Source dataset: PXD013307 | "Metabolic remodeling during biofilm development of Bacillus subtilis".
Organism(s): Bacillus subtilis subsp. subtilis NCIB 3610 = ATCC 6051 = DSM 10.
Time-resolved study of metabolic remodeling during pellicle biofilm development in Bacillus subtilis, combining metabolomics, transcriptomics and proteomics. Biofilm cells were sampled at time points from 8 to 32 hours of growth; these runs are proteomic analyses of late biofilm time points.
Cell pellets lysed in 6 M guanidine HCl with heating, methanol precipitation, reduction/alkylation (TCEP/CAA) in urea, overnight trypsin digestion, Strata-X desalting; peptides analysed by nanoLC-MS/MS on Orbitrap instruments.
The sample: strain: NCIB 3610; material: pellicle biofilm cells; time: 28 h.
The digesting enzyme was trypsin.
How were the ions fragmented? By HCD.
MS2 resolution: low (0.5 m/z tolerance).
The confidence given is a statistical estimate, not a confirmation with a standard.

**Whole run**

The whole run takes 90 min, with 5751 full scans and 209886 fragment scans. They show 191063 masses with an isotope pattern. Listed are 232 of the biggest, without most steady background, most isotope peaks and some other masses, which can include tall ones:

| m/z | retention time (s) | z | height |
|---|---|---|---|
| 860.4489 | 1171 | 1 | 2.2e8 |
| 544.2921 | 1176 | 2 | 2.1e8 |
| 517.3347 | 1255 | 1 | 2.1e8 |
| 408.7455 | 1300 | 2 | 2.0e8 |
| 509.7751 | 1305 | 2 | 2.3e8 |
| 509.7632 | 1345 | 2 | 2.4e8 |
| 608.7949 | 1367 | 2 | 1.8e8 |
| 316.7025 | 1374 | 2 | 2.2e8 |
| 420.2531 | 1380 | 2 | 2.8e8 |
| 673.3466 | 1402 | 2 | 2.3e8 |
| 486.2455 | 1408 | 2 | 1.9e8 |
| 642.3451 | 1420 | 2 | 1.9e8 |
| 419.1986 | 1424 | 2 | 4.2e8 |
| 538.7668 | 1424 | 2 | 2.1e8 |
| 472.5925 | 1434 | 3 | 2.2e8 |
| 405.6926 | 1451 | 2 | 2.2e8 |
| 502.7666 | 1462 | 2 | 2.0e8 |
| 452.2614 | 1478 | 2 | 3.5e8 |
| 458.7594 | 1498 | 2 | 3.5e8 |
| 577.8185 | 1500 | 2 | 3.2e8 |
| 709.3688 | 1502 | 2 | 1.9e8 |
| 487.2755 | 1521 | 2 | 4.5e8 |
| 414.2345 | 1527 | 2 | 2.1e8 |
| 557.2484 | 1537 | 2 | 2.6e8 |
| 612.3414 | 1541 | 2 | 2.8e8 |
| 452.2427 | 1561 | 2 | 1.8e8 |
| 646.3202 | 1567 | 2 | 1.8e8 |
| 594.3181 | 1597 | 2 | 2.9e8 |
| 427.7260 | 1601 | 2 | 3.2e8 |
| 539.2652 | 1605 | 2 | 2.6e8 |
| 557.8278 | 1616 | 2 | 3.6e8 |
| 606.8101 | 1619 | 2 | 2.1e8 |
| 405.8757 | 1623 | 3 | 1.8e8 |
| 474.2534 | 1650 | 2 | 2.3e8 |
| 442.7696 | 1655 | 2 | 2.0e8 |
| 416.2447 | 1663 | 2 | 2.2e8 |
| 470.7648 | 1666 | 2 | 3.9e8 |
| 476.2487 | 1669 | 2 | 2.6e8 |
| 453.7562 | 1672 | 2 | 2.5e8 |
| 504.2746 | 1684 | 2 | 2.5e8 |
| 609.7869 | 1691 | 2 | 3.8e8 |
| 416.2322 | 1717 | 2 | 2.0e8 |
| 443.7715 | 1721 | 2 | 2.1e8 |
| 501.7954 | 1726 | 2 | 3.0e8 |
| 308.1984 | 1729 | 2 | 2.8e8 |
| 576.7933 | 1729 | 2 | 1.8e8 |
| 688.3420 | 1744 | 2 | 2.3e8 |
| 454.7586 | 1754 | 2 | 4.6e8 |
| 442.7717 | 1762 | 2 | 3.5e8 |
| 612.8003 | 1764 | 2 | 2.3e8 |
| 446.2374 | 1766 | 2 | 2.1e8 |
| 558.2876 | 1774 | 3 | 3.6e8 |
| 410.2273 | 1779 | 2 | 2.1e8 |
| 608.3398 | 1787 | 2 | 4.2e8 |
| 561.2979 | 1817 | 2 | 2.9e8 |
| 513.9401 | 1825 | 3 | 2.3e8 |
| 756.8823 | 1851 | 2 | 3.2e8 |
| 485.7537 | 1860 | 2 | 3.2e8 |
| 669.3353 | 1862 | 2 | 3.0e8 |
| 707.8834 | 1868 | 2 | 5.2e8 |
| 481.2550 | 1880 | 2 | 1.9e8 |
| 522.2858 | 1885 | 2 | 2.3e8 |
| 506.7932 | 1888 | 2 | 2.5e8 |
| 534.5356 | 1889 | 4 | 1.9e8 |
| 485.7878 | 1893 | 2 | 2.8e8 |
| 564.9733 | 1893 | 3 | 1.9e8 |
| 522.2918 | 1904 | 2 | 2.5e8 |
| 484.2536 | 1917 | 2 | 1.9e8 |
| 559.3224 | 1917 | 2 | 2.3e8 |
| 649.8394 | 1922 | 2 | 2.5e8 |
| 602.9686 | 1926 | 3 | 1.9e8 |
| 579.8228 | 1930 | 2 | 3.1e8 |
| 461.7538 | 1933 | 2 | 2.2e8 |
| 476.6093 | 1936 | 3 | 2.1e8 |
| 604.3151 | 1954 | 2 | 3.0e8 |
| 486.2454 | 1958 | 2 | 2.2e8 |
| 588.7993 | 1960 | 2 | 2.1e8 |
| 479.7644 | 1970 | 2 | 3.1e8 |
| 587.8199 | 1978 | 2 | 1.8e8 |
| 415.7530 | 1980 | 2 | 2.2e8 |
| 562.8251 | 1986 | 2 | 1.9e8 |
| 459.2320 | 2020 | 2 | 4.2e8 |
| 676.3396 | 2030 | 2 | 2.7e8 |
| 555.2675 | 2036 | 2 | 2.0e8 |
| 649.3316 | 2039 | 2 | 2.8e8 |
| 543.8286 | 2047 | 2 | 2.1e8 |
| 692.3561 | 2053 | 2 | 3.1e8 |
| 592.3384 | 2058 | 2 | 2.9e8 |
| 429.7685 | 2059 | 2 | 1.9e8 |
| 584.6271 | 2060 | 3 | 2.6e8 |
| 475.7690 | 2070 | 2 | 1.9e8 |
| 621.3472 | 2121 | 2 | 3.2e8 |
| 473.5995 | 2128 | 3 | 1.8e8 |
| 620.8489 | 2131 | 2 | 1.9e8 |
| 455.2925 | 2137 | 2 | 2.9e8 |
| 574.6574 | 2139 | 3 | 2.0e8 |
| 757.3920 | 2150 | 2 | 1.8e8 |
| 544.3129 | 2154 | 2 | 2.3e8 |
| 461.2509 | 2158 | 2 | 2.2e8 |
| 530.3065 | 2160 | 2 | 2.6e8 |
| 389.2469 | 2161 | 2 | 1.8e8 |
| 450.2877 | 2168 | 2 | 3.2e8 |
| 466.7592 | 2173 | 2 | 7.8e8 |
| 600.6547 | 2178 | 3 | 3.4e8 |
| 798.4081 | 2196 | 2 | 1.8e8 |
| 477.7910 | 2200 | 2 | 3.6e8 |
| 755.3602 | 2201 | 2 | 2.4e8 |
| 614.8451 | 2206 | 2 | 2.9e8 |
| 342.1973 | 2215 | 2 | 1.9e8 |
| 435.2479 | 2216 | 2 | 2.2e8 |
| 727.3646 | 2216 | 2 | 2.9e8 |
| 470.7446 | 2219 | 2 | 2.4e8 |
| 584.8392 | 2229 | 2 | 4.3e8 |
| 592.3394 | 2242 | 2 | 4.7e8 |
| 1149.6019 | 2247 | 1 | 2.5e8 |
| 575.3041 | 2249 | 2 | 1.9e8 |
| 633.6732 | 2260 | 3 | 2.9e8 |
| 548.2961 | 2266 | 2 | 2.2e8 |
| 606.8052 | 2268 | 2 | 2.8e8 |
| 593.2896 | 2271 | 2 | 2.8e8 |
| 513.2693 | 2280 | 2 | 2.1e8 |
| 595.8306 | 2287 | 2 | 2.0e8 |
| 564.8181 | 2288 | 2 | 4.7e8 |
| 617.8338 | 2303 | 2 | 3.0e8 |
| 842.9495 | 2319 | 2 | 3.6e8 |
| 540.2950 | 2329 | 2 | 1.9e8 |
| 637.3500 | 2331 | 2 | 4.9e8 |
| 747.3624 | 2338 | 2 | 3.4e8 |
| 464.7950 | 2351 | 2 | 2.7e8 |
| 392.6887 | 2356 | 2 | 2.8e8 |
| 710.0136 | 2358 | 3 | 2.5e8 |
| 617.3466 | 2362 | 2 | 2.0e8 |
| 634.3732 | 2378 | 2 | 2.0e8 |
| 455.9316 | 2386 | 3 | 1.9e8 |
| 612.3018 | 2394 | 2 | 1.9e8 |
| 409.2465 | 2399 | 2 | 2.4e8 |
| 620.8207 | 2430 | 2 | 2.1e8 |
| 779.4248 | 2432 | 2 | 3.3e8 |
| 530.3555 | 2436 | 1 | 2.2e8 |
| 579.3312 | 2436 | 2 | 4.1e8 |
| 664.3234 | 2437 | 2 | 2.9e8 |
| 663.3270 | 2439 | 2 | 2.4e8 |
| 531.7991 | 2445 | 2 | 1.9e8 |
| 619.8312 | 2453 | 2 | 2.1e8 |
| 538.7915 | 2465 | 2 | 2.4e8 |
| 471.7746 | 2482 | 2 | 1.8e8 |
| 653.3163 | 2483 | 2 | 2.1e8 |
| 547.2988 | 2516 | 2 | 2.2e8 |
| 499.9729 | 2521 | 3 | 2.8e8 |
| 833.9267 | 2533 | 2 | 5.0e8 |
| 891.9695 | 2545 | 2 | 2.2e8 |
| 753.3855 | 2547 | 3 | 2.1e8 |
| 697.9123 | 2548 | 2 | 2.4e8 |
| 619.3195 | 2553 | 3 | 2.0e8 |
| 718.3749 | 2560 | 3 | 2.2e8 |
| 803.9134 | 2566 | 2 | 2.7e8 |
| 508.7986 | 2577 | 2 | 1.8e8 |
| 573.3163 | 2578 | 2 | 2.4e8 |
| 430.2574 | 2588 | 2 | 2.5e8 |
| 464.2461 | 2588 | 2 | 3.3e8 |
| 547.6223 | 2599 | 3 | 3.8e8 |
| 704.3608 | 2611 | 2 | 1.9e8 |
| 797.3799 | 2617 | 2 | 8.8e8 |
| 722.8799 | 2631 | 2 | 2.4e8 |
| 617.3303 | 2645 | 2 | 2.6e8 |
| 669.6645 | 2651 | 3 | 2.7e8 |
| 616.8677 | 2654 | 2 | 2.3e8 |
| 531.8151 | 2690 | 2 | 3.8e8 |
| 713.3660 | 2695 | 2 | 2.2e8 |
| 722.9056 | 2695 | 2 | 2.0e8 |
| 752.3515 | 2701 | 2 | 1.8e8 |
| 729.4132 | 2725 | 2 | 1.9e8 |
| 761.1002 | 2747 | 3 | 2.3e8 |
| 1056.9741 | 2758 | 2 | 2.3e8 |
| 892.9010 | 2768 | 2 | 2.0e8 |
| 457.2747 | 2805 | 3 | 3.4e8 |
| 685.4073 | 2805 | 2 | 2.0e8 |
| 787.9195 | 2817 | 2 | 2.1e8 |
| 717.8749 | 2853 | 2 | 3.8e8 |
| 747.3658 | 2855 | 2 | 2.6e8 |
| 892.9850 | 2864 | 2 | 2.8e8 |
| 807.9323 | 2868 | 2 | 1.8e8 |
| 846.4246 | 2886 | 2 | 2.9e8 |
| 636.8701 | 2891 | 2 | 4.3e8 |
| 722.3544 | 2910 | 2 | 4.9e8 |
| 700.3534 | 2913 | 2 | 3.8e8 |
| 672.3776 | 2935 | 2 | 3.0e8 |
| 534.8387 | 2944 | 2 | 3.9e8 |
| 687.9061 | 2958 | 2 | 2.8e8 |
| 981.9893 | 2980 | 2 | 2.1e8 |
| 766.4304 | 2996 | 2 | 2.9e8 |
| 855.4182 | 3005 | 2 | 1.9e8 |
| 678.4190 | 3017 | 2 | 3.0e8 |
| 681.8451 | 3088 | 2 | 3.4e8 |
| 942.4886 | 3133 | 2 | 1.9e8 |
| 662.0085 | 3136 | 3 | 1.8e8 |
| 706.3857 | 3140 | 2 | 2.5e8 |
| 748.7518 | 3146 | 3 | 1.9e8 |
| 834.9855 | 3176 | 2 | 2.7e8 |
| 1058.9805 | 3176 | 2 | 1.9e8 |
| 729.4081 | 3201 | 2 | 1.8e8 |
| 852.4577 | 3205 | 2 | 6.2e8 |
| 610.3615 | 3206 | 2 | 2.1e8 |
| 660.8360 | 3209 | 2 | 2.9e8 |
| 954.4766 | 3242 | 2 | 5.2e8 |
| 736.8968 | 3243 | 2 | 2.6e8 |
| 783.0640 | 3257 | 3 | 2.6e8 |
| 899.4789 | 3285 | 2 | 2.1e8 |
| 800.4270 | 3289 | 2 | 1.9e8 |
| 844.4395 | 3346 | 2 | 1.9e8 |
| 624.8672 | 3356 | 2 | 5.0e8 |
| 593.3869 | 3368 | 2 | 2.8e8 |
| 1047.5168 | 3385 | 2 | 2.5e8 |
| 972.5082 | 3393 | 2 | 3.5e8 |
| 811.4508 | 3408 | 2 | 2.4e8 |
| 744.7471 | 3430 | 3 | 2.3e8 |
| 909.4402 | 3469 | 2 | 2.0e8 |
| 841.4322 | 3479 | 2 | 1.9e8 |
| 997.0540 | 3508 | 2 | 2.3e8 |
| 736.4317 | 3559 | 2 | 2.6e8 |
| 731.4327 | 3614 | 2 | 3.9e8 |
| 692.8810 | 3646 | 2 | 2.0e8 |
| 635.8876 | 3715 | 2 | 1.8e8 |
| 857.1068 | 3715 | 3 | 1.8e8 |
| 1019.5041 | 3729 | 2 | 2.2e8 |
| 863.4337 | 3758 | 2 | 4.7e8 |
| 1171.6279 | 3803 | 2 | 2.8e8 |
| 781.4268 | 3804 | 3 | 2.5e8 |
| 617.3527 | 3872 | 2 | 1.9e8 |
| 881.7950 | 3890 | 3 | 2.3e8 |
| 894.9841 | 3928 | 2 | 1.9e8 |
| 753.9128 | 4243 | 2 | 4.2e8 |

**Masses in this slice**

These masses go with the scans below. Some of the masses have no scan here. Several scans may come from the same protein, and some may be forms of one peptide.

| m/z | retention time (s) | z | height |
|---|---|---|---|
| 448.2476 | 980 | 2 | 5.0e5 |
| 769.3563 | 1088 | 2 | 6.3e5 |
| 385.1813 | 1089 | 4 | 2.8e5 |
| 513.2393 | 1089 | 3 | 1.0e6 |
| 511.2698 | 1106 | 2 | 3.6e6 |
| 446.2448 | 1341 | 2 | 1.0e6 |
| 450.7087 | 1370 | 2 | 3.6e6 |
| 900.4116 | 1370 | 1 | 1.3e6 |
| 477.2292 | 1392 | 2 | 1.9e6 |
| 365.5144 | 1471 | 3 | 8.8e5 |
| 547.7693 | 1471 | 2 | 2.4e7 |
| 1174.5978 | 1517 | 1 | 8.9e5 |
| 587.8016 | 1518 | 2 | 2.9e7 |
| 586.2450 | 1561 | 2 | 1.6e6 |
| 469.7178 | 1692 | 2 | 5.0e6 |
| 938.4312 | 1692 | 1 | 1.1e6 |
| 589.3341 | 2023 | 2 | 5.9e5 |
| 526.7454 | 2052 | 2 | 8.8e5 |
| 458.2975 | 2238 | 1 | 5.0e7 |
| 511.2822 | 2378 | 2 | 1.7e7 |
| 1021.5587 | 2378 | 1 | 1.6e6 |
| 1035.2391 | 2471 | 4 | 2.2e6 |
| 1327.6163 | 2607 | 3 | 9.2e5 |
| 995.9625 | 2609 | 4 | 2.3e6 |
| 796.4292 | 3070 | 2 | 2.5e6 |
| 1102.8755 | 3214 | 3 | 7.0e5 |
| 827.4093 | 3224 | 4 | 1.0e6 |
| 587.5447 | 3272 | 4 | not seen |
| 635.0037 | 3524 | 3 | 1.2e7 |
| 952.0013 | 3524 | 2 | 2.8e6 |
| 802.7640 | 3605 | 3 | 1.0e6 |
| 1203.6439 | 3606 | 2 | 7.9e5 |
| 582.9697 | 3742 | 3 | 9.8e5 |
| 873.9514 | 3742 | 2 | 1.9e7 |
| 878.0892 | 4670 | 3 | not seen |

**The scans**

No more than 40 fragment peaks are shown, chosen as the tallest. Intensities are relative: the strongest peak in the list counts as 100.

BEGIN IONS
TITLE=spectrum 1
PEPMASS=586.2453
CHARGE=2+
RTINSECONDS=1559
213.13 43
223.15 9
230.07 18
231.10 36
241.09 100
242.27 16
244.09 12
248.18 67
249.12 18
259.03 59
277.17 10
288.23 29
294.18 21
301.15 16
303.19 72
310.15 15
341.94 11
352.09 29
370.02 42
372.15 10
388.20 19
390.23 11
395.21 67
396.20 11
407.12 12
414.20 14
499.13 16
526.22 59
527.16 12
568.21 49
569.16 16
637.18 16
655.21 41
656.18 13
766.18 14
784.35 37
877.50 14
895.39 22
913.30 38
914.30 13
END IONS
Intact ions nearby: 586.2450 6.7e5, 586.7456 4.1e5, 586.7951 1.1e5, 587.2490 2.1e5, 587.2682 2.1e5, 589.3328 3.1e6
Putative peptide: EEEEEMFTK
ID confidence: 99%
Other possibilities: nothing close
Source protein: Endoribonuclease YbeY (ybeY, P46347)
Fragment annotation: {"y2-H2O+": 230.07, "a2+": 231.10, "b2-H2O+": 241.09, "y2+": 248.18, "b2+": 259.03, "b3-H2O+": 370.02, "b3+": 388.20, "y3+": 395.21, "y3+ iso1": 396.20, "b4-H2O+": 499.13, "y4+": 526.22, "y4+ iso1": 527.16, "y5+": 655.21, "y5+ iso1": 656.18, "y6+": 784.35, "y7-H2O+": 895.39, "y7+": 913.30, "y7+ iso1": 914.30}

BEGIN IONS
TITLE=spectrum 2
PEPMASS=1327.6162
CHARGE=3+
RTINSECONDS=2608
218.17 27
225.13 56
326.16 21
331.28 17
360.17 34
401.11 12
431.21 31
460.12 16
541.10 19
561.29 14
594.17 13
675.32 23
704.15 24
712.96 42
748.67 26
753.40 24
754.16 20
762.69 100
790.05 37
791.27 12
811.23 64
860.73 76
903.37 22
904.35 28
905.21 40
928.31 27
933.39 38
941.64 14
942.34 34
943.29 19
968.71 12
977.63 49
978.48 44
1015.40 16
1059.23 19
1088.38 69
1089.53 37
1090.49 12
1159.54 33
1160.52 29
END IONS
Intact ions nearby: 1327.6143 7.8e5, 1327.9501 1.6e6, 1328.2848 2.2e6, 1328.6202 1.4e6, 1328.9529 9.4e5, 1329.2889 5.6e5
Putative peptide: SHTGWTTGGHTGEDVPVYAYGPSSETFAGQIDNTEIAK
ID confidence: 99%
Other possibilities: nothing close
Source protein: Alkaline phosphatase 3 (phoB, P19405)
Fragment annotation: {"y2+": 218.17, "b2+": 225.13, "b3+": 326.16, "y3+": 331.28, "y4+": 460.12, "y5+": 561.29, "y6+": 675.32, "b14++": 712.96, "b7-H2O+ or b15-H2O++": 753.40, "b15++": 762.69, "y7+": 790.05, "b17++": 860.73, "y8+": 903.37, "y17++": 904.35, "b18++": 942.34, "b19++": 977.63, "b20++": 1059.23, "y10+": 1088.38, "y10+ iso1": 1089.53, "y11+": 1159.54, "y11+ iso1": 1160.52}

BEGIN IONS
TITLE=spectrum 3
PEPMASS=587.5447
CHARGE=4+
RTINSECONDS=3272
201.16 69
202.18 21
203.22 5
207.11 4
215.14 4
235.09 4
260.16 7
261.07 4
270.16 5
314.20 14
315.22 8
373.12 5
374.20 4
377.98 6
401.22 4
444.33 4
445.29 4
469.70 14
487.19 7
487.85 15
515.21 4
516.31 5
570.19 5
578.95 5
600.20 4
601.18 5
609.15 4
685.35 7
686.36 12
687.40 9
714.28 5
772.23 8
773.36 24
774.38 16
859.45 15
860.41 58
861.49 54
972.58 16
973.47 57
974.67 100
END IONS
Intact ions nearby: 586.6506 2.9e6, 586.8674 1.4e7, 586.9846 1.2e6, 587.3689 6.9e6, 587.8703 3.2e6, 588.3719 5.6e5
Putative peptide: unidentified

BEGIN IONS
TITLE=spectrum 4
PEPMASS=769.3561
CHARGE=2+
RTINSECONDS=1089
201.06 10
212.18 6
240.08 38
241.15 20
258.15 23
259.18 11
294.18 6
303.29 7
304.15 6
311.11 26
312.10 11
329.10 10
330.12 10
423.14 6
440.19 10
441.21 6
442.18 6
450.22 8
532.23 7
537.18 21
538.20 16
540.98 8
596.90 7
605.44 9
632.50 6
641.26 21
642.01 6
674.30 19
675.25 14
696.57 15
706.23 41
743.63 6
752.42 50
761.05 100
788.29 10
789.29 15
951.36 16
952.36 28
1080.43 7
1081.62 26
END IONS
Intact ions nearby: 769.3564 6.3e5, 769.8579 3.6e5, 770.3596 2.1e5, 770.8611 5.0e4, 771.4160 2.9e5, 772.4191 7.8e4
Putative peptide: EQAEEYNHSFKR
ID confidence: 99%
Other possibilities: nothing close
Source protein: Endoribonuclease YbeY (ybeY, P46347)
Fragment annotation: {"b2-H2O+": 240.08, "b2+": 258.15, "y2+": 303.29, "b3-H2O+": 311.11, "b3+": 329.10, "b4-H2O+": 440.19, "y3+": 450.22, "y4+": 537.18, "y9++": 605.44, "y10++": 641.26, "y5+": 674.30, "y6+": 788.29, "y7+": 951.36, "y8+": 1080.43}

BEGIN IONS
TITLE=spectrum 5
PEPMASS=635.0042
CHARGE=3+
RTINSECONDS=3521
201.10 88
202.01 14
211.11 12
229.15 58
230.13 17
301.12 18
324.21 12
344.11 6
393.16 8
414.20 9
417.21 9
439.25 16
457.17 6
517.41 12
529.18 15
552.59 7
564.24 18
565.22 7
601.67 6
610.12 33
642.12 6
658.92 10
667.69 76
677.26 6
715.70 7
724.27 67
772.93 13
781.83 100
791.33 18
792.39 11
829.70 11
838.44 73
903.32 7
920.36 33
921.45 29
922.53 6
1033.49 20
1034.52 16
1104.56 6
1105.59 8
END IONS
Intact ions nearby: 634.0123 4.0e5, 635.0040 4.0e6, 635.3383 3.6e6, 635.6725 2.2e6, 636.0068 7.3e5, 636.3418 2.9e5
Putative peptide: EVLDIDNAIENIFNKR
ID confidence: 99%
Other possibilities: nothing close
Source protein: Alkaline phosphatase 3 (phoB, P19405)
Fragment annotation: {"a2+": 201.10, "b2-H2O+": 211.11, "b2+ or b4++": 229.15, "b3-H2O+": 324.21, "y3+": 417.21, "b4+": 457.17, "y8++": 517.41, "y4+": 564.24, "y4+ iso1": 565.22, "y10++": 610.12, "y11++": 667.69, "y5+": 677.26, "y12++": 724.27, "y13++": 781.83, "y6+": 791.33, "y6+ iso1": 792.39, "y14++": 838.44, "y7-NH3+": 903.32, "y7+": 920.36, "y8+": 1033.49, "y8+ iso1": 1034.52, "y9+": 1104.56}

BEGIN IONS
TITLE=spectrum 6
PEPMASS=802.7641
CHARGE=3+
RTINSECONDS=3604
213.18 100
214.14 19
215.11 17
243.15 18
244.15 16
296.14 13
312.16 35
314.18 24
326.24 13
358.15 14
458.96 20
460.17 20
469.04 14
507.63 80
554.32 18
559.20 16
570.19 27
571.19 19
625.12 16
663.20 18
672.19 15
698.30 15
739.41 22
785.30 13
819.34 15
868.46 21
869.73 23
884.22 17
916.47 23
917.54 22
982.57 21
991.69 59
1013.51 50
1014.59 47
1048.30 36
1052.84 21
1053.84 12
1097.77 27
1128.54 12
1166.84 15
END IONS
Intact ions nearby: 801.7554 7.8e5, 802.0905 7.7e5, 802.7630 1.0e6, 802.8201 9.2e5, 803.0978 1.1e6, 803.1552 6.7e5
Putative peptide: VLTYGFINQQNDPPFIVAIEK
ID confidence: 90%
Other possibilities: nothing close
Source protein: tRNA (mnm(5)s(2)U34)-methyltransferase (mnmM, O34614)
Fragment annotation: {"b2+": 213.18, "b3-H2O+": 296.14, "b3+": 314.18, "y8++": 458.96, "y4+": 460.17, "y9++": 507.63, "y5+": 559.20, "b6-H2O+": 663.20, "b14-H2O++": 785.30, "y7+": 819.34, "y8+": 916.47, "y9+": 1013.51, "y19++": 1097.77, "y10+": 1128.54}

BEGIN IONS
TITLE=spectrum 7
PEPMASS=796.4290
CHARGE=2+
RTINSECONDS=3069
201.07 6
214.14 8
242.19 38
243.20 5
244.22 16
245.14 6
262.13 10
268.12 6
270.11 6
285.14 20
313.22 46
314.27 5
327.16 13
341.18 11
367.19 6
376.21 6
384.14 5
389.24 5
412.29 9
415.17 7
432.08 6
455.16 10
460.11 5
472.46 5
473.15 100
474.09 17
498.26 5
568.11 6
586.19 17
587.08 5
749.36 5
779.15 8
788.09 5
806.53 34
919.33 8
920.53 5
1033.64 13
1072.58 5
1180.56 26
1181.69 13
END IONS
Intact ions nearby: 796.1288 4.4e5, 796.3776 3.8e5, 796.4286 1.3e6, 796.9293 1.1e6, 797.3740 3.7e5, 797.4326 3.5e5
Putative peptide: VAAAVFNLGYLPGGDK
ID confidence: 99%
Other possibilities: nothing close
Source protein: tRNA (mnm(5)s(2)U34)-methyltransferase (mnmM, O34614)
Fragment annotation: {"a3+": 214.14, "b3+": 242.19, "y2-H2O+": 244.22, "y2+": 262.13, "a4+": 285.14, "b4+": 313.22, "y4+": 376.21, "a5+": 384.14, "b5+": 412.29, "y5-H2O+": 455.16, "y5+": 473.15, "y5+ iso1": 474.09, "y6+": 586.19, "y6+ iso1": 587.08, "y7+": 749.36, "y8+": 806.53, "y9+": 919.33, "y10+": 1033.64, "y11+": 1180.56, "y11+ iso1": 1181.69}

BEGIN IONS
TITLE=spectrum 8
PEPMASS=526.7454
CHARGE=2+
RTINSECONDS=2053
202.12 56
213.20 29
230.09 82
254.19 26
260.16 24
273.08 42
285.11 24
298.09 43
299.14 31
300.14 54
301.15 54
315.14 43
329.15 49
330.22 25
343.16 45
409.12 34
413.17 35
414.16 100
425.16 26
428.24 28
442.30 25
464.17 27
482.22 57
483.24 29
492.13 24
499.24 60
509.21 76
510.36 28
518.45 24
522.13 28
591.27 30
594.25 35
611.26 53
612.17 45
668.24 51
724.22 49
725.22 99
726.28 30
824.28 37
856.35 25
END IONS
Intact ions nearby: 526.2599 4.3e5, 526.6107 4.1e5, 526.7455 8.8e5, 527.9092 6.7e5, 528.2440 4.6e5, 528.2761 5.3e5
Putative peptide: NDVLEFC(+57.02)R
ID confidence: 99%
Other possibilities: nothing close
Source protein: tRNA (mnm(5)s(2)U34)-methyltransferase (mnmM, O34614)
Fragment annotation: {"a2+": 202.12, "b2+": 230.09, "b3+": 329.15, "b4-NH3+": 425.16, "b4+": 442.30, "y3-H2O+": 464.17, "y3+": 482.22, "y4+": 611.26, "y5+": 724.22}

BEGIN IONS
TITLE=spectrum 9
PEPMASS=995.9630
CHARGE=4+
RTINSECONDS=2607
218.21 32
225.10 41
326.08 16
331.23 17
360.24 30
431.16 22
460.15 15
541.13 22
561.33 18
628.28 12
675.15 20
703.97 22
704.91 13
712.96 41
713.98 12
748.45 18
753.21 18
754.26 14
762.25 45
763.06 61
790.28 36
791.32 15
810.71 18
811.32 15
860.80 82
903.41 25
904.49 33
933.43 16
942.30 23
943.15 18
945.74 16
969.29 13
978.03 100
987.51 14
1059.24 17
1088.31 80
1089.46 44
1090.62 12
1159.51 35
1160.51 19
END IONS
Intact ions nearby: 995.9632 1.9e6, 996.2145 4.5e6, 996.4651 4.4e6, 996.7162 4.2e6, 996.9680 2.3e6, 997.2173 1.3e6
The same neutral mass as scan 2, in a different charge state and at about the same time. The peaks in common include scan 2's y4+, y5+, y6+, y7+, y8+, y10+, y11+ and y17++.
Putative peptide: SHTGWTTGGHTGEDVPVYAYGPSSETFAGQIDNTEIAK
ID confidence: 99%
Other possibilities: nothing close
Source protein: Alkaline phosphatase 3 (phoB, P19405)
Fragment annotation: {"y2+": 218.21, "b2+": 225.10, "b3+": 326.08, "y3+": 331.23, "y4+": 460.15, "y5+": 561.33, "y6+": 675.15, "b14++": 712.96, "b7-H2O+ or b15-H2O++": 753.21, "b15++": 762.25, "y7+": 790.28, "y7+ iso1": 791.32, "b16++": 810.71, "b17++": 860.80, "y8+": 903.41, "y17++": 904.49, "b18++": 942.30, "b20++": 1059.24, "y10+": 1088.31, "y10+ iso1": 1089.46, "y11+": 1159.51, "y11+ iso1": 1160.51}

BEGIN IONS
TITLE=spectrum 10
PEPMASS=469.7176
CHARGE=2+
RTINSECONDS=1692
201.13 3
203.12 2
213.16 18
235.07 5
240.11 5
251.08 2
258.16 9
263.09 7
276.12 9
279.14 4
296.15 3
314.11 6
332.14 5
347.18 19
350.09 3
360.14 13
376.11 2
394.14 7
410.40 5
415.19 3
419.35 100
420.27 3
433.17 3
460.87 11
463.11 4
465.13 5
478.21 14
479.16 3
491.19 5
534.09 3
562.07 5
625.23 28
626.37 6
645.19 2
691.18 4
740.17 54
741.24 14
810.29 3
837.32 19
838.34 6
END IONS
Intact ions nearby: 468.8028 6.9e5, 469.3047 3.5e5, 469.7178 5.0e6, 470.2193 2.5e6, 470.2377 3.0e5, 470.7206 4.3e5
Putative peptide: TPDFMAEK
ID confidence: 99%
Other possibilities: nothing close
Source protein: Alkaline phosphatase 3 (phoB, P19405)
Fragment annotation: {"y2-H2O+": 258.16, "y2+": 276.12, "b3-H2O+": 296.15, "b3+": 314.11, "y3+": 347.18, "y7++": 419.35, "a4+": 433.17, "p-H2O++": 460.87, "y4+": 478.21, "y4+ iso1": 479.16, "y5+": 625.23, "y5+ iso1": 626.37, "b6-H2O+": 645.19, "y6+": 740.17, "y6+ iso1": 741.24, "y7+": 837.32, "y7+ iso1": 838.34}

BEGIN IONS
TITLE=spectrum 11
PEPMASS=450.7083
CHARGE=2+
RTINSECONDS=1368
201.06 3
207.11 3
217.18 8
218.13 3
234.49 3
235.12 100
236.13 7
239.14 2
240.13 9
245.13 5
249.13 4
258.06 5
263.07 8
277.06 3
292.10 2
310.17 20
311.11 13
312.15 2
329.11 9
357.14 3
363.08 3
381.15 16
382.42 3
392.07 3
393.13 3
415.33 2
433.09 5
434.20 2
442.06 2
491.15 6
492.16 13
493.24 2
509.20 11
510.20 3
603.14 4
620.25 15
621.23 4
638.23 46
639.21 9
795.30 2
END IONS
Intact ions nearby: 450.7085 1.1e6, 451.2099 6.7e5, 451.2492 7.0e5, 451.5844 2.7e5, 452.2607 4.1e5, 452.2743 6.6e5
Putative peptide: DFEQAYK
ID confidence: 99%
Other possibilities: nothing close
Source protein: Alkaline phosphatase 3 (phoB, P19405) (or a close relative)
Fragment annotation: {"a2+": 235.12, "b2-H2O+": 245.13, "b2+": 263.07, "y2-H2O+": 292.10, "y2+": 310.17, "y3-H2O+": 363.08, "y3+": 381.15, "b3+": 392.07, "y6++": 393.13, "y4-NH3+ or a4+": 492.16, "y4+": 509.20, "y4+ iso1": 510.20, "y5-H2O+": 620.25, "y5+": 638.23, "y5+ iso1": 639.21}

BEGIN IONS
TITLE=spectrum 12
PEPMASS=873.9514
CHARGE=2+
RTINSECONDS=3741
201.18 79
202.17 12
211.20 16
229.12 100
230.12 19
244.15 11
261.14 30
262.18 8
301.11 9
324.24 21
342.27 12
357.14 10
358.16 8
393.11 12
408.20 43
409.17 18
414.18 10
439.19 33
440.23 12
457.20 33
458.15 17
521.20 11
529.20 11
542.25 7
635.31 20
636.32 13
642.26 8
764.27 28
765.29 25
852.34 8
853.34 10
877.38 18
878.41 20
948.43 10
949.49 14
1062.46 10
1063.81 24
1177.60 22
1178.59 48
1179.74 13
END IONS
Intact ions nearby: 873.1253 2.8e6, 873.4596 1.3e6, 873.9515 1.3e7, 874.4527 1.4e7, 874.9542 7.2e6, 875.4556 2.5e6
Against scan 5, the neutral mass is about 156.10 Da lighter. Shared peaks include scan 5's b4+. Shifted by that mass: scan 5's y3+ to 261.14 (y2+ here), y4+ to 408.20 (y3+ here), y5+ to 521.20 (y4+ here), y6+ to 635.31 (y5+ here), y7+ to 764.27 (y6+ here).
Putative peptide: EVLDIDNAIENIFNK
ID confidence: 99%
Other possibilities: nothing close
Source protein: Alkaline phosphatase 3 (phoB, P19405)
Fragment annotation: {"a2+": 201.18, "b2-H2O+": 211.20, "b2+": 229.12, "y2-NH3+": 244.15, "y2+": 261.14, "b3-H2O+": 324.24, "b3+": 342.27, "y3+": 408.20, "b4-H2O+ or y7++": 439.19, "b4+": 457.20, "y4+": 521.20, "a5+": 542.25, "y5+": 635.31, "y6+": 764.27, "b8-H2O+": 852.34, "b8-NH3+": 853.34, "y7+": 877.38, "y8+": 948.43, "y9+": 1062.46, "y10+": 1177.60}

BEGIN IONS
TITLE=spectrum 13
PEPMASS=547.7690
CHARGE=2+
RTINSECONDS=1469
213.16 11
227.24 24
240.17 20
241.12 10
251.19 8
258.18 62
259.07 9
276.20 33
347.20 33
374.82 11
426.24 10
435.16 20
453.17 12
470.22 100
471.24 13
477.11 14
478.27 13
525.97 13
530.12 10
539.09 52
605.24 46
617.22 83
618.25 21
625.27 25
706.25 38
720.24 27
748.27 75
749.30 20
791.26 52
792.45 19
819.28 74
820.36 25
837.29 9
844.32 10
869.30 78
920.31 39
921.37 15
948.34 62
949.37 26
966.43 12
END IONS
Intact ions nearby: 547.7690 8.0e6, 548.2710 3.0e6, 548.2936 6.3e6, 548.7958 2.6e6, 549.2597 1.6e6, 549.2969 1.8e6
Compared with scan 10, the neutral mass is about 156.10 Da heavier. Shared peaks include scan 10's y2+, y3+, y5+ and y7+. Moved by the same mass: scan 10's b3+ to 470.22 (b4+ here).
Putative peptide: RTPDFMAEK
ID confidence: 99%
Other possibilities: nothing close
Source protein: Alkaline phosphatase 3 (phoB, P19405)
Fragment annotation: {"b2-H2O+": 240.17, "b2+": 258.18, "y2+": 276.20, "y3+": 347.20, "b6++": 374.82, "b4-NH3+": 453.17, "b4+": 470.22, "b4+ iso1": 471.24, "p-H2O++": 539.09, "b5+": 617.22, "b5+ iso1": 618.25, "y5+": 625.27, "b6+": 748.27, "b6+ iso1": 749.30, "b7+": 819.28, "b7+ iso1": 820.36, "y7+": 837.29, "b8+": 948.34, "b8+ iso1": 949.37}

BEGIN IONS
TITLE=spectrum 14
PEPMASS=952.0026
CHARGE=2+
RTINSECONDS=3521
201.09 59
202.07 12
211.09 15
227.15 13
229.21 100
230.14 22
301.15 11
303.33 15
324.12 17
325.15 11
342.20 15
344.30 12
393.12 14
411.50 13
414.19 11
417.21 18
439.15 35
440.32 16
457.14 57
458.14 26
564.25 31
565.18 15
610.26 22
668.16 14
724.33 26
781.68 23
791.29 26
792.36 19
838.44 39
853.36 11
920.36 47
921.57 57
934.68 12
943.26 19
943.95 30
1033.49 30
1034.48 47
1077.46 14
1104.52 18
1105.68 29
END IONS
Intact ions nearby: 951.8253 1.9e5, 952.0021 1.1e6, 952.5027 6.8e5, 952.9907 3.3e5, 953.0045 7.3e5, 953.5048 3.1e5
Same neutral mass as scan 5, at another charge and at about the same time. Recurring here: that scan's y4+, y6+, y7+, y8+, y9+, y10++, y12++ and y14++.
Putative peptide: EVLDIDNAIENIFNKR
ID confidence: 99%
Other possibilities: nothing close
Source protein: Alkaline phosphatase 3 (phoB, P19405)
Fragment annotation: {"a2+": 201.09, "b2-H2O+": 211.09, "b2+": 229.21, "b3-H2O+": 324.12, "b3+": 342.20, "y3+": 417.21, "b4-H2O+": 439.15, "b4+": 457.14, "y4+": 564.25, "y4+ iso1": 565.18, "y10++": 610.26, "y12++": 724.33, "y6+": 791.29, "y14++": 838.44, "b8-NH3+": 853.36, "y7+": 920.36, "y8+": 1033.49, "y9+": 1104.52}

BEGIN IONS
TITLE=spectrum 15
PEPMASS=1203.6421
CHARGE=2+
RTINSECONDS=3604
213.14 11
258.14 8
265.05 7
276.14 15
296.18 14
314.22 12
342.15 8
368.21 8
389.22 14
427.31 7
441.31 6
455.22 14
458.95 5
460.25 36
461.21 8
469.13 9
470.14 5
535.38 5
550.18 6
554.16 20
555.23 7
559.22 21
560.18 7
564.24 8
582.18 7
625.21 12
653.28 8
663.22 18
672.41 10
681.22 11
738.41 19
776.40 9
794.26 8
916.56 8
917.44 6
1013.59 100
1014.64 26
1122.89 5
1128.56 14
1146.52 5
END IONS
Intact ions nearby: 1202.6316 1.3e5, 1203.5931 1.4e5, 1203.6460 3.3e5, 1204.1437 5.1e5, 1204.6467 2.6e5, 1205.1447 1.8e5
Same neutral mass as scan 6, at another charge and at about the same time. Shared peaks include scan 6's b2+, b3+, y4+, y5+, y8+, y9+ and y10+.
Putative peptide: VLTYGFINQQNDPPFIVAIEK
ID confidence: 99%
Other possibilities: nothing close
Source protein: tRNA (mnm(5)s(2)U34)-methyltransferase (mnmM, O34614)
Fragment annotation: {"b2+": 213.14, "y2-H2O+": 258.14, "y2+": 276.14, "b3-H2O+": 296.18, "b3+": 314.22, "y3+": 389.22, "y4+": 460.25, "y4+ iso1": 461.21, "y5+": 559.22, "y5+ iso1": 560.18, "a6+": 653.28, "b6-H2O+": 663.22, "y6+": 672.41, "b6+": 681.22, "b7-H2O+": 776.40, "y8+": 916.56, "y8+ iso1": 917.44, "y9+": 1013.59, "y9+ iso1": 1014.64, "y10+": 1128.56, "b10-H2O+": 1146.52}

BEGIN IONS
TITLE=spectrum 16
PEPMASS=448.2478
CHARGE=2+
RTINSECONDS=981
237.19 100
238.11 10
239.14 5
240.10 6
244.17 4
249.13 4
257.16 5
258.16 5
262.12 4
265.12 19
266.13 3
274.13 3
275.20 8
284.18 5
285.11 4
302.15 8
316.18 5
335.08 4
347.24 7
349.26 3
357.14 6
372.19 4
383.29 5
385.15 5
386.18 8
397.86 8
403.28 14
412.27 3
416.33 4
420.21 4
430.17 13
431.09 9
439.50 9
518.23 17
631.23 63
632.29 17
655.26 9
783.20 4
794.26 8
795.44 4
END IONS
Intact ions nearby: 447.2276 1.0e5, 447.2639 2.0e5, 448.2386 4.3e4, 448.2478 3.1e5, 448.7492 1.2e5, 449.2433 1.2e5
Putative peptide: TYIDQKK
ID confidence: 99%
Other possibilities: nothing close
Source protein: Alkaline phosphatase 3 (phoB, P19405)
Fragment annotation: {"a2+": 237.19, "y2-H2O+": 257.16, "b2+": 265.12, "y2+": 275.20, "y5++": 316.18, "y3-H2O+": 385.15, "y3-NH3+": 386.18, "y3+": 403.28, "p-H2O++": 439.50, "y4+": 518.23, "y5+": 631.23, "y5+ iso1": 632.29}

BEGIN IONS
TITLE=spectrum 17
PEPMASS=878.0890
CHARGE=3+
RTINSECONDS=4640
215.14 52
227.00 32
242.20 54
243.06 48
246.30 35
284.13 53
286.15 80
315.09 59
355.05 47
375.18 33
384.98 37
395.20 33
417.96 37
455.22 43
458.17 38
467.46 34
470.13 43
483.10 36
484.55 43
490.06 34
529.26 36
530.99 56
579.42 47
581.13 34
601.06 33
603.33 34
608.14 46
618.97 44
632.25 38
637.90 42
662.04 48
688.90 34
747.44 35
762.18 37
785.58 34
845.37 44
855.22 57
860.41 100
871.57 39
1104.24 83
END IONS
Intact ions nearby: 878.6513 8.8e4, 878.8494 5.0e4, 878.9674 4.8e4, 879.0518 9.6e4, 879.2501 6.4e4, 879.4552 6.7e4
Putative peptide: no peptide assigned

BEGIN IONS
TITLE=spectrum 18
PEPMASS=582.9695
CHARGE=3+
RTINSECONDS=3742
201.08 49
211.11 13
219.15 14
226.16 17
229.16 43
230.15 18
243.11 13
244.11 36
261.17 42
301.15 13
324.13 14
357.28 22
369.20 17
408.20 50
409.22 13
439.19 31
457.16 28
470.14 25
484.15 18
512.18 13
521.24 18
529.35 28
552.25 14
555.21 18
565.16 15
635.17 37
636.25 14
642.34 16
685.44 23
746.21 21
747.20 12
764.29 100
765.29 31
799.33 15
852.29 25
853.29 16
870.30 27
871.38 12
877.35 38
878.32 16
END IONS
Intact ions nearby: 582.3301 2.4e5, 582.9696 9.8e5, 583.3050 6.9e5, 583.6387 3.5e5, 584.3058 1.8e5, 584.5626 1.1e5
Same neutral mass as scan 12, in a different charge state and at about the same time. Shared peaks include that scan's b2+, b4+, y2+, y3+, y4+, y5+, y6+ and y7+.
Putative peptide: EVLDIDNAIENIFNK
ID confidence: 99%
Other possibilities: nothing close
Source protein: Alkaline phosphatase 3 (phoB, P19405)
Fragment annotation: {"a2+": 201.08, "b2-H2O+": 211.11, "b2+": 229.16, "y2-H2O+": 243.11, "y2+": 261.17, "b3-H2O+": 324.13, "y3+": 408.20, "y3+ iso1": 409.22, "y7++": 439.19, "b4+": 457.16, "y4+": 521.24, "b5-H2O+": 552.25, "y5+": 635.17, "y5+ iso1": 636.25, "b6+": 685.44, "y6+": 764.29, "y6+ iso1": 765.29, "b7+": 799.33, "b8+": 870.30, "b8+ iso1": 871.38, "y7+": 877.35, "y7+ iso1": 878.32}

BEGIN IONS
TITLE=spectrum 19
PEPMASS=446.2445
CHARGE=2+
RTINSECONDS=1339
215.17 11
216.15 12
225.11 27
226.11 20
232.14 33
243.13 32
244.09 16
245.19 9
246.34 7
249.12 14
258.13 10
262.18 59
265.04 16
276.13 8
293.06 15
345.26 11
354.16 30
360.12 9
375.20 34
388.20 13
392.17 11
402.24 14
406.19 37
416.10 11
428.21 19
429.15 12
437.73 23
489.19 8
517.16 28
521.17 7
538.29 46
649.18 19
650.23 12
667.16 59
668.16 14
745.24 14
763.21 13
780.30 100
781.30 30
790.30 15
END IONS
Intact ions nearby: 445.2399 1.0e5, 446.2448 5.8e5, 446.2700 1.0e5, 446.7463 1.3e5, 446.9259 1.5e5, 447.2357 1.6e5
Putative peptide: SGTITGEVK
ID confidence: 35%
Other possibilities: nothing close
Source protein: UPF0311 protein YveG (yveG, O07005), if the peptide is right
Fragment annotation: {"y3+": 375.20, "b6+": 517.16, "b8+": 745.24}

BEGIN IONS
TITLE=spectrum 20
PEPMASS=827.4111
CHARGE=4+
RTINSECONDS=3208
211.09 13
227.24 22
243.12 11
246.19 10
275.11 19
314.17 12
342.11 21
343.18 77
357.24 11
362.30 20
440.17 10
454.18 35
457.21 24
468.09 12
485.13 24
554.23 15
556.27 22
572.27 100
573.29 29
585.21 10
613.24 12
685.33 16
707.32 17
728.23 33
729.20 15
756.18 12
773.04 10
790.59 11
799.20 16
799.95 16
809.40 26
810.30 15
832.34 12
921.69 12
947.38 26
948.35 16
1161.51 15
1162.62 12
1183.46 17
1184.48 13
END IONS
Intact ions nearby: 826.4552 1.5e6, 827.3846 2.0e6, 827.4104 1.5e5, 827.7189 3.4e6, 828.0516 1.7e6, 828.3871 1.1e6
Putative peptide: HTLVVATADHSTGGYSIGADGIYNWFSEPIK
ID confidence: 90%
Other possibilities: nothing close
Source protein: Alkaline phosphatase 3 (phoB, P19405)
Fragment annotation: {"a2+": 211.09, "y2-NH3+": 243.12, "y3+": 357.24, "y7++": 454.18, "y5-NH3+": 556.27, "b15++": 756.18, "b16-H2O++": 790.59, "b16++ or y14++": 799.20, "y9+": 1183.46, "y9+ iso1": 1184.48}

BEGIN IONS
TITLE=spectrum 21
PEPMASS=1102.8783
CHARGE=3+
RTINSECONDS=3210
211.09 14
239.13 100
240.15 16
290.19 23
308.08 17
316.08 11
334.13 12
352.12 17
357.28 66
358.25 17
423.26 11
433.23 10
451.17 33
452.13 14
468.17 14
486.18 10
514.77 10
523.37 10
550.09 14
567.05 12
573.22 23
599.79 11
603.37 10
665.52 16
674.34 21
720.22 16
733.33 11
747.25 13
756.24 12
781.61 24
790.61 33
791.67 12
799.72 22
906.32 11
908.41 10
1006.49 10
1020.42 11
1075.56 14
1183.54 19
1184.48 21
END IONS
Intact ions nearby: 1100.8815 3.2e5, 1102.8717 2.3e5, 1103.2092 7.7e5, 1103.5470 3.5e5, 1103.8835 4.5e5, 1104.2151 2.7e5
Same neutral mass as scan 20, in a different charge state and at about the same time. Recurring here: that scan's b15++, y3+ and y9+.
Putative peptide: HTLVVATADHSTGGYSIGADGIYNWFSEPIK
ID confidence: 99%
Other possibilities: nothing close
Source protein: Alkaline phosphatase 3 (phoB, P19405)
Fragment annotation: {"a2+": 211.09, "b2+": 239.13, "b3-H2O+": 334.13, "b3+": 352.12, "y3+": 357.28, "y3+ iso1": 358.25, "a4+": 423.26, "b4-H2O+": 433.23, "b4+": 451.17, "b4+ iso1": 452.13, "y4-H2O+": 468.17, "y4+": 486.18, "b10++": 523.37, "b5+": 550.09, "b11++": 567.05, "y5+": 573.22, "b6-H2O+": 603.37, "b14++": 674.34, "y6+": 720.22, "b15++": 756.24, "b16-H2O++": 790.61, "b16++": 799.72, "y7+": 906.32, "b9+": 908.41, "y8+": 1020.42, "y9+": 1183.54}

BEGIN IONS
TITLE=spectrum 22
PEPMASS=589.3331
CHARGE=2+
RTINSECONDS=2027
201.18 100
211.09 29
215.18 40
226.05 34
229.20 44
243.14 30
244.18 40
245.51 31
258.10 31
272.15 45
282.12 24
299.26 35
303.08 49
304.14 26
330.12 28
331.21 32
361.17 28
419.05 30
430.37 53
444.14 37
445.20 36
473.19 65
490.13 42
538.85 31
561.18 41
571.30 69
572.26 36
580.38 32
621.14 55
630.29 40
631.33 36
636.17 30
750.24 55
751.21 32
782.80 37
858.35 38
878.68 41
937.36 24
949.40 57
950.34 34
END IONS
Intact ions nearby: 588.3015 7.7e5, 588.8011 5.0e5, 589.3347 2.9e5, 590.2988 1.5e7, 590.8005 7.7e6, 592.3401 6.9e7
Putative peptide: ELLDAYGLKR
ID confidence: 90%
Other possibilities: nothing close
Source protein: Endoribonuclease YbeY (ybeY, P46347)
Fragment annotation: {"a2+": 215.18, "b2+": 243.14, "y2+": 303.08, "y4+": 473.19, "p-H2O++": 580.38, "y5+": 636.17}

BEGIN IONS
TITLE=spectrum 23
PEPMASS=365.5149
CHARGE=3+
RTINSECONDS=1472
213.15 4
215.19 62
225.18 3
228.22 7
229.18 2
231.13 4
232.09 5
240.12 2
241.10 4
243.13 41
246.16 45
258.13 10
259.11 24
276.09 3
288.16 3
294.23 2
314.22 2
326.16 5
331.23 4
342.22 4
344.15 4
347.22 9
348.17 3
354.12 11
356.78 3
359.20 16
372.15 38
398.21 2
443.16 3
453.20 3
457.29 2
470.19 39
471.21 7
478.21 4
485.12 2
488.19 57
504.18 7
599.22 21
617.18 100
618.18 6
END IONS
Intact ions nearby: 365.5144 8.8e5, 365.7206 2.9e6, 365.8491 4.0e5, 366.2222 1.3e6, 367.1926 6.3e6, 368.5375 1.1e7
Same neutral mass as scan 13, in a different charge state and at about the same time. Recurring here: scan 13's b2+, b5+, y2+ and y3+.
Putative peptide: RTPDFMAEK
ID confidence: 95%
Other possibilities: nothing close
Source protein: Alkaline phosphatase 3 (phoB, P19405)
Fragment annotation: {"b2-NH3+": 241.10, "b2+": 258.13, "y2-NH3+": 259.11, "y2+": 276.09, "y3+": 347.22, "b4+ or y8++": 470.19, "y4+": 478.21, "b5-H2O+": 599.22, "b5+": 617.18, "b5+ iso1": 618.18}

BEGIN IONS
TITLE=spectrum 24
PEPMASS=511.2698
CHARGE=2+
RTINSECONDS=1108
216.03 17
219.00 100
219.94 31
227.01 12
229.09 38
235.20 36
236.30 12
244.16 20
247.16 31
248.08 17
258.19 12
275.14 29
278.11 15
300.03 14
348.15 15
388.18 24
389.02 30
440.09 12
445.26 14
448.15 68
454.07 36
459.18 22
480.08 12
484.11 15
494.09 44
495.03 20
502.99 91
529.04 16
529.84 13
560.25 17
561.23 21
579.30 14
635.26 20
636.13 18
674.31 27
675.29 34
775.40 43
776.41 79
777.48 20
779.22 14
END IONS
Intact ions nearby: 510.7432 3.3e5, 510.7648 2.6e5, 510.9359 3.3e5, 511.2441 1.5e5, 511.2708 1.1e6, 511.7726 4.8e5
Putative peptide: DMTNTAIKK
ID confidence: 99%
Other possibilities: nothing close
Source protein: Alkaline phosphatase 3 (phoB, P19405)
Fragment annotation: {"a2+": 219.00, "b2+": 247.16, "y2+": 275.14, "b3+": 348.15, "y3+": 388.18, "y4+": 459.18, "p-NH3++": 502.99, "y5+": 560.25, "y6+": 674.31, "y7+": 775.40}

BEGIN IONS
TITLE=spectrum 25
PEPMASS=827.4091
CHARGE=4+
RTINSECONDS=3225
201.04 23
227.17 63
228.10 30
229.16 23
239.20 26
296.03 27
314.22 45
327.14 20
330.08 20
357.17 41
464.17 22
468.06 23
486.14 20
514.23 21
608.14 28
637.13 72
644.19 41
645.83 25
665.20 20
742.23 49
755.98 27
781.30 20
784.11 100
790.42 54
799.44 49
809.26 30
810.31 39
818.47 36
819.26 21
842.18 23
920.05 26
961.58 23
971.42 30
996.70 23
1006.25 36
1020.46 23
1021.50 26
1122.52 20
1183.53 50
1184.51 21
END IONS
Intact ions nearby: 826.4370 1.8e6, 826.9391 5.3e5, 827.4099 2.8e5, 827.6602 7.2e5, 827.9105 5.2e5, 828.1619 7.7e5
The same neutral mass as scan 21, at another charge and at about the same time. Shared peaks include scan 21's b2+, b15++, b16++, y3+, y4+, y8+ and y9+.
Putative peptide: HTLVVATADHSTGGYSIGADGIYNWFSEPIK
ID confidence: 90%
Other possibilities: nothing close
Source protein: Alkaline phosphatase 3 (phoB, P19405)
Fragment annotation: {"b2+": 239.20, "y3+": 357.17, "y4+": 486.14, "b13++": 645.83, "b15++": 755.98, "b16-H2O++": 790.42, "b16++": 799.44, "b19++ or y26+++": 920.05, "y17-H2O++": 971.42, "b21++": 1006.25, "y8+": 1020.46, "y21-H2O++": 1122.52, "y9+": 1183.53, "y9+ iso1": 1184.51}

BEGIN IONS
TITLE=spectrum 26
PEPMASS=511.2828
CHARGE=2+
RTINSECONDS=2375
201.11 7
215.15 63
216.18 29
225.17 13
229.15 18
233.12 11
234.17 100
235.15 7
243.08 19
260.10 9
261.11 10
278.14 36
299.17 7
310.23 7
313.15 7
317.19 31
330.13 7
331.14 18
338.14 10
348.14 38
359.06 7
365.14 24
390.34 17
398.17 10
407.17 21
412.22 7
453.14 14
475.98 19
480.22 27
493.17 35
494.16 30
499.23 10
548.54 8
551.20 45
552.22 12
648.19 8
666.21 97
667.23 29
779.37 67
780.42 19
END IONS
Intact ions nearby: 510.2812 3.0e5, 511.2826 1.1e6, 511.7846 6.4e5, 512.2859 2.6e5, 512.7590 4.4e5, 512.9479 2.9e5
Compared with scan 22, the neutral mass is about 156.10 Da lighter. Recurring here: that scan's b2+. Moved by the same mass: scan 22's y4+ to 317.19 (y3+ here), y5+ to 480.22 (y4+ here).
Putative peptide: ELLDAYGLK
ID confidence: 99%
Other possibilities: nothing close
Source protein: Endoribonuclease YbeY (ybeY, P46347)
Fragment annotation: {"a2+": 215.15, "b2-H2O+": 225.17, "b2+": 243.08, "y2+": 260.10, "y3-H2O+": 299.17, "y3+": 317.19, "b3-H2O+": 338.14, "y7++": 390.34, "b4-H2O+": 453.14, "y4+": 480.22, "y5+": 551.20, "y5+ iso1": 552.22, "y6-H2O+": 648.19, "y6+": 666.21, "y6+ iso1": 667.23, "y7+": 779.37, "y7+ iso1": 780.42}

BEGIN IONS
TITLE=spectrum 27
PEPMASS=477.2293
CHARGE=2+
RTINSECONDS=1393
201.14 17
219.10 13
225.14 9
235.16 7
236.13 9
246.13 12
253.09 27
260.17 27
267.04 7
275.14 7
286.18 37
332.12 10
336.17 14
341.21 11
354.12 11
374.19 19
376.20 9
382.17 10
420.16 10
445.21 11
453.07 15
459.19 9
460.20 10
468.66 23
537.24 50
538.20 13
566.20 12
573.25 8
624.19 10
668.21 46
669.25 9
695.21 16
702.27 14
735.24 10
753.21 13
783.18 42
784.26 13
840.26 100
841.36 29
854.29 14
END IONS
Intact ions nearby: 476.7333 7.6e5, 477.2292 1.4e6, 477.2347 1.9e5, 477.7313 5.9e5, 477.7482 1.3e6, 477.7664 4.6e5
Putative peptide: LGDMYQAR
ID confidence: 99%
Other possibilities: nothing close
Source protein: tRNA (mnm(5)s(2)U34)-methyltransferase (mnmM, O34614)
Fragment annotation: {"y2+": 246.13, "b3+": 286.18, "y3+": 374.19, "y4+": 537.24, "y4+ iso1": 538.20, "y5+": 668.21, "y5+ iso1": 669.25, "y6+": 783.18, "y6+ iso1": 784.26, "y7+": 840.26, "y7+ iso1": 841.36}

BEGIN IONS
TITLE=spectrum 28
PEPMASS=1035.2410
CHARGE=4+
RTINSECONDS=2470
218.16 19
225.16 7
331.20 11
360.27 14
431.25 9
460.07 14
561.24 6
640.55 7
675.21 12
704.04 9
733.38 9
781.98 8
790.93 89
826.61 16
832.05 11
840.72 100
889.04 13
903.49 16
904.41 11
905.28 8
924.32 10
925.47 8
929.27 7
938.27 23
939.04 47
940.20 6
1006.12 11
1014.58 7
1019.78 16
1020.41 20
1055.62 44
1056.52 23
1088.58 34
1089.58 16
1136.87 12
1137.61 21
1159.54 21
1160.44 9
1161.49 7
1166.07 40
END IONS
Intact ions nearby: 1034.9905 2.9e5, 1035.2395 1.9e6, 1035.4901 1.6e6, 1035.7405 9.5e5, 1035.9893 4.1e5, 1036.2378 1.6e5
Putative peptide: RSHTGWTTGGHTGEDVPVYAYGPSSETFAGQIDNTEIAK with an M+1 precursor
ID confidence: 99%
Other possibilities: nothing close
Source protein: Alkaline phosphatase 3 (phoB, P19405)
Fragment annotation: {"y2+": 218.16, "y3+": 331.20, "y5+": 561.24, "b12++": 640.55, "y6+": 675.21, "b14++": 733.38, "b15++": 790.93, "b16++": 840.72, "b17++": 889.04, "y8+": 903.49, "y8+ iso1": 904.41, "b19++": 1020.41, "b20++": 1055.62, "y10+": 1088.58, "y10+ iso1": 1089.58, "b21++": 1136.87, "y11+": 1159.54, "y11+ iso1": 1160.44}

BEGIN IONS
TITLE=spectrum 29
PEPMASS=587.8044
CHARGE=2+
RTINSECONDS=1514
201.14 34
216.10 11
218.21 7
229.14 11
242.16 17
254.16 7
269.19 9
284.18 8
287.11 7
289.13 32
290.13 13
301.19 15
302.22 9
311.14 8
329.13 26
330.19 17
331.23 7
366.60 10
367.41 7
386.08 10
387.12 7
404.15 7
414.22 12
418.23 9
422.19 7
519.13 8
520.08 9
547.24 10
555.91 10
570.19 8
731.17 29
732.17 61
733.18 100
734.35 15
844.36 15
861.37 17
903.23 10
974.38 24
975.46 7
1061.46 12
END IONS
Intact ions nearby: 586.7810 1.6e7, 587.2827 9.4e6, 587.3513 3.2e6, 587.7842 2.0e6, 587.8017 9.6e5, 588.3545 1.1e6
Putative peptide: AEIQSVEEAAK
ID confidence: 99%
Other possibilities: nothing close
Source protein: Alkaline phosphatase 3 (phoB, P19405)
Fragment annotation: {"b2+": 201.14, "y2+": 218.21, "y3+": 289.13, "a4+": 414.22, "y4+": 418.23, "y8-H2O++": 422.19, "y5+": 547.24, "y7+": 733.18, "y7+ iso1": 734.35, "y8-NH3+": 844.36, "y8+": 861.37, "y9+": 974.38, "y9+ iso1": 975.46}

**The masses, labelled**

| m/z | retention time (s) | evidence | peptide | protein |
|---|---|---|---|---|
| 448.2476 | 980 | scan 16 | TYIDQKK | phoB |
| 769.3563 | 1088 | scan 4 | EQAEEYNHSFKR | ybeY |
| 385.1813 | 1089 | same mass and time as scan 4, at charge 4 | EQAEEYNHSFKR | ybeY |
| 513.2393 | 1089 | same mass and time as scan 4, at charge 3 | EQAEEYNHSFKR | ybeY |
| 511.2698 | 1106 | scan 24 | DMTNTAIKK | phoB |
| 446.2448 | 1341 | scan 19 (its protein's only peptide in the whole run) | SGTITGEVK (only a guess) | yveG, if the peptide is right (rests on one peptide) |
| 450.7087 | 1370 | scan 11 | DFEQAYK | phoB (or a close relative) |
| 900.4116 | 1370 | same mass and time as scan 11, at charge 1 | DFEQAYK | phoB (or a close relative) |
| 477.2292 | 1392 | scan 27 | LGDMYQAR | mnmM |
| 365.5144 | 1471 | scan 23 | RTPDFMAEK | phoB |
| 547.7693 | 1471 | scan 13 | RTPDFMAEK | phoB |
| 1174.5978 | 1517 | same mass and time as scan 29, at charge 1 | AEIQSVEEAAK | phoB |
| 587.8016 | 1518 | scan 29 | AEIQSVEEAAK | phoB |
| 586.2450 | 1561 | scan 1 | EEEEEMFTK | ybeY |
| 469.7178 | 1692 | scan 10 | TPDFMAEK | phoB |
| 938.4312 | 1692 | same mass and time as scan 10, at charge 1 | TPDFMAEK | phoB |
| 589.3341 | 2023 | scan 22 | ELLDAYGLKR | ybeY |
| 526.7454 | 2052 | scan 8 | NDVLEFC(+57.02)R | mnmM |
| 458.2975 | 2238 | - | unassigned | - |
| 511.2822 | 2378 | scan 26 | ELLDAYGLK | ybeY |
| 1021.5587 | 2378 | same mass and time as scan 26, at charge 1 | ELLDAYGLK | ybeY |
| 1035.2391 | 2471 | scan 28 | RSHTGWTTGGHTGEDVPVYAYGPSSETFAGQIDNTEIAK with an M+1 precursor | phoB |
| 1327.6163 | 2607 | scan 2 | SHTGWTTGGHTGEDVPVYAYGPSSETFAGQIDNTEIAK | phoB |
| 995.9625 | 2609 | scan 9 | SHTGWTTGGHTGEDVPVYAYGPSSETFAGQIDNTEIAK | phoB |
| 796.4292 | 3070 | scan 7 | VAAAVFNLGYLPGGDK | mnmM |
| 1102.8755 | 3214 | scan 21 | HTLVVATADHSTGGYSIGADGIYNWFSEPIK | phoB |
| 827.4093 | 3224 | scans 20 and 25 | HTLVVATADHSTGGYSIGADGIYNWFSEPIK | phoB |
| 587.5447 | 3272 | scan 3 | unassigned | - |
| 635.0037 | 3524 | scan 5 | EVLDIDNAIENIFNKR | phoB |
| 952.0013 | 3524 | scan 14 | EVLDIDNAIENIFNKR | phoB |
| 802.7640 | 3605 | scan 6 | VLTYGFINQQNDPPFIVAIEK | mnmM |
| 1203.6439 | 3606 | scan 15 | VLTYGFINQQNDPPFIVAIEK | mnmM |
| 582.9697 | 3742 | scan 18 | EVLDIDNAIENIFNK | phoB |
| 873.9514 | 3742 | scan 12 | EVLDIDNAIENIFNK | phoB |
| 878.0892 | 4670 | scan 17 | unassigned | - |

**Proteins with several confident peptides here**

- Scans 1, 4, 22 and 26: 4 peptides of Endoribonuclease YbeY (ybeY, P46347). These scans cover residues 103-114, 136-144 and 147-156 of its 157 residues.
- Scans 2, 5, 9, 10, 11, 12, 13, 14, 16, 18, 20, 21, 23, 24, 25, 28 and 29: 11 peptides of Alkaline phosphatase 3 (phoB, P19405). These scans cover residues 254-262, 297-303, 314-344, 348-356, 369-375, 381-391 and 394-447 of its 462 residues. 1 of the peptides could also come from a close relative.
- Scans 6, 7, 8, 15 and 27: 4 peptides of tRNA (mnm(5)s(2)U34)-methyltransferase (mnmM, O34614). These scans cover residues 65-72, 95-110, 152-159 and 168-188 of its 194 residues.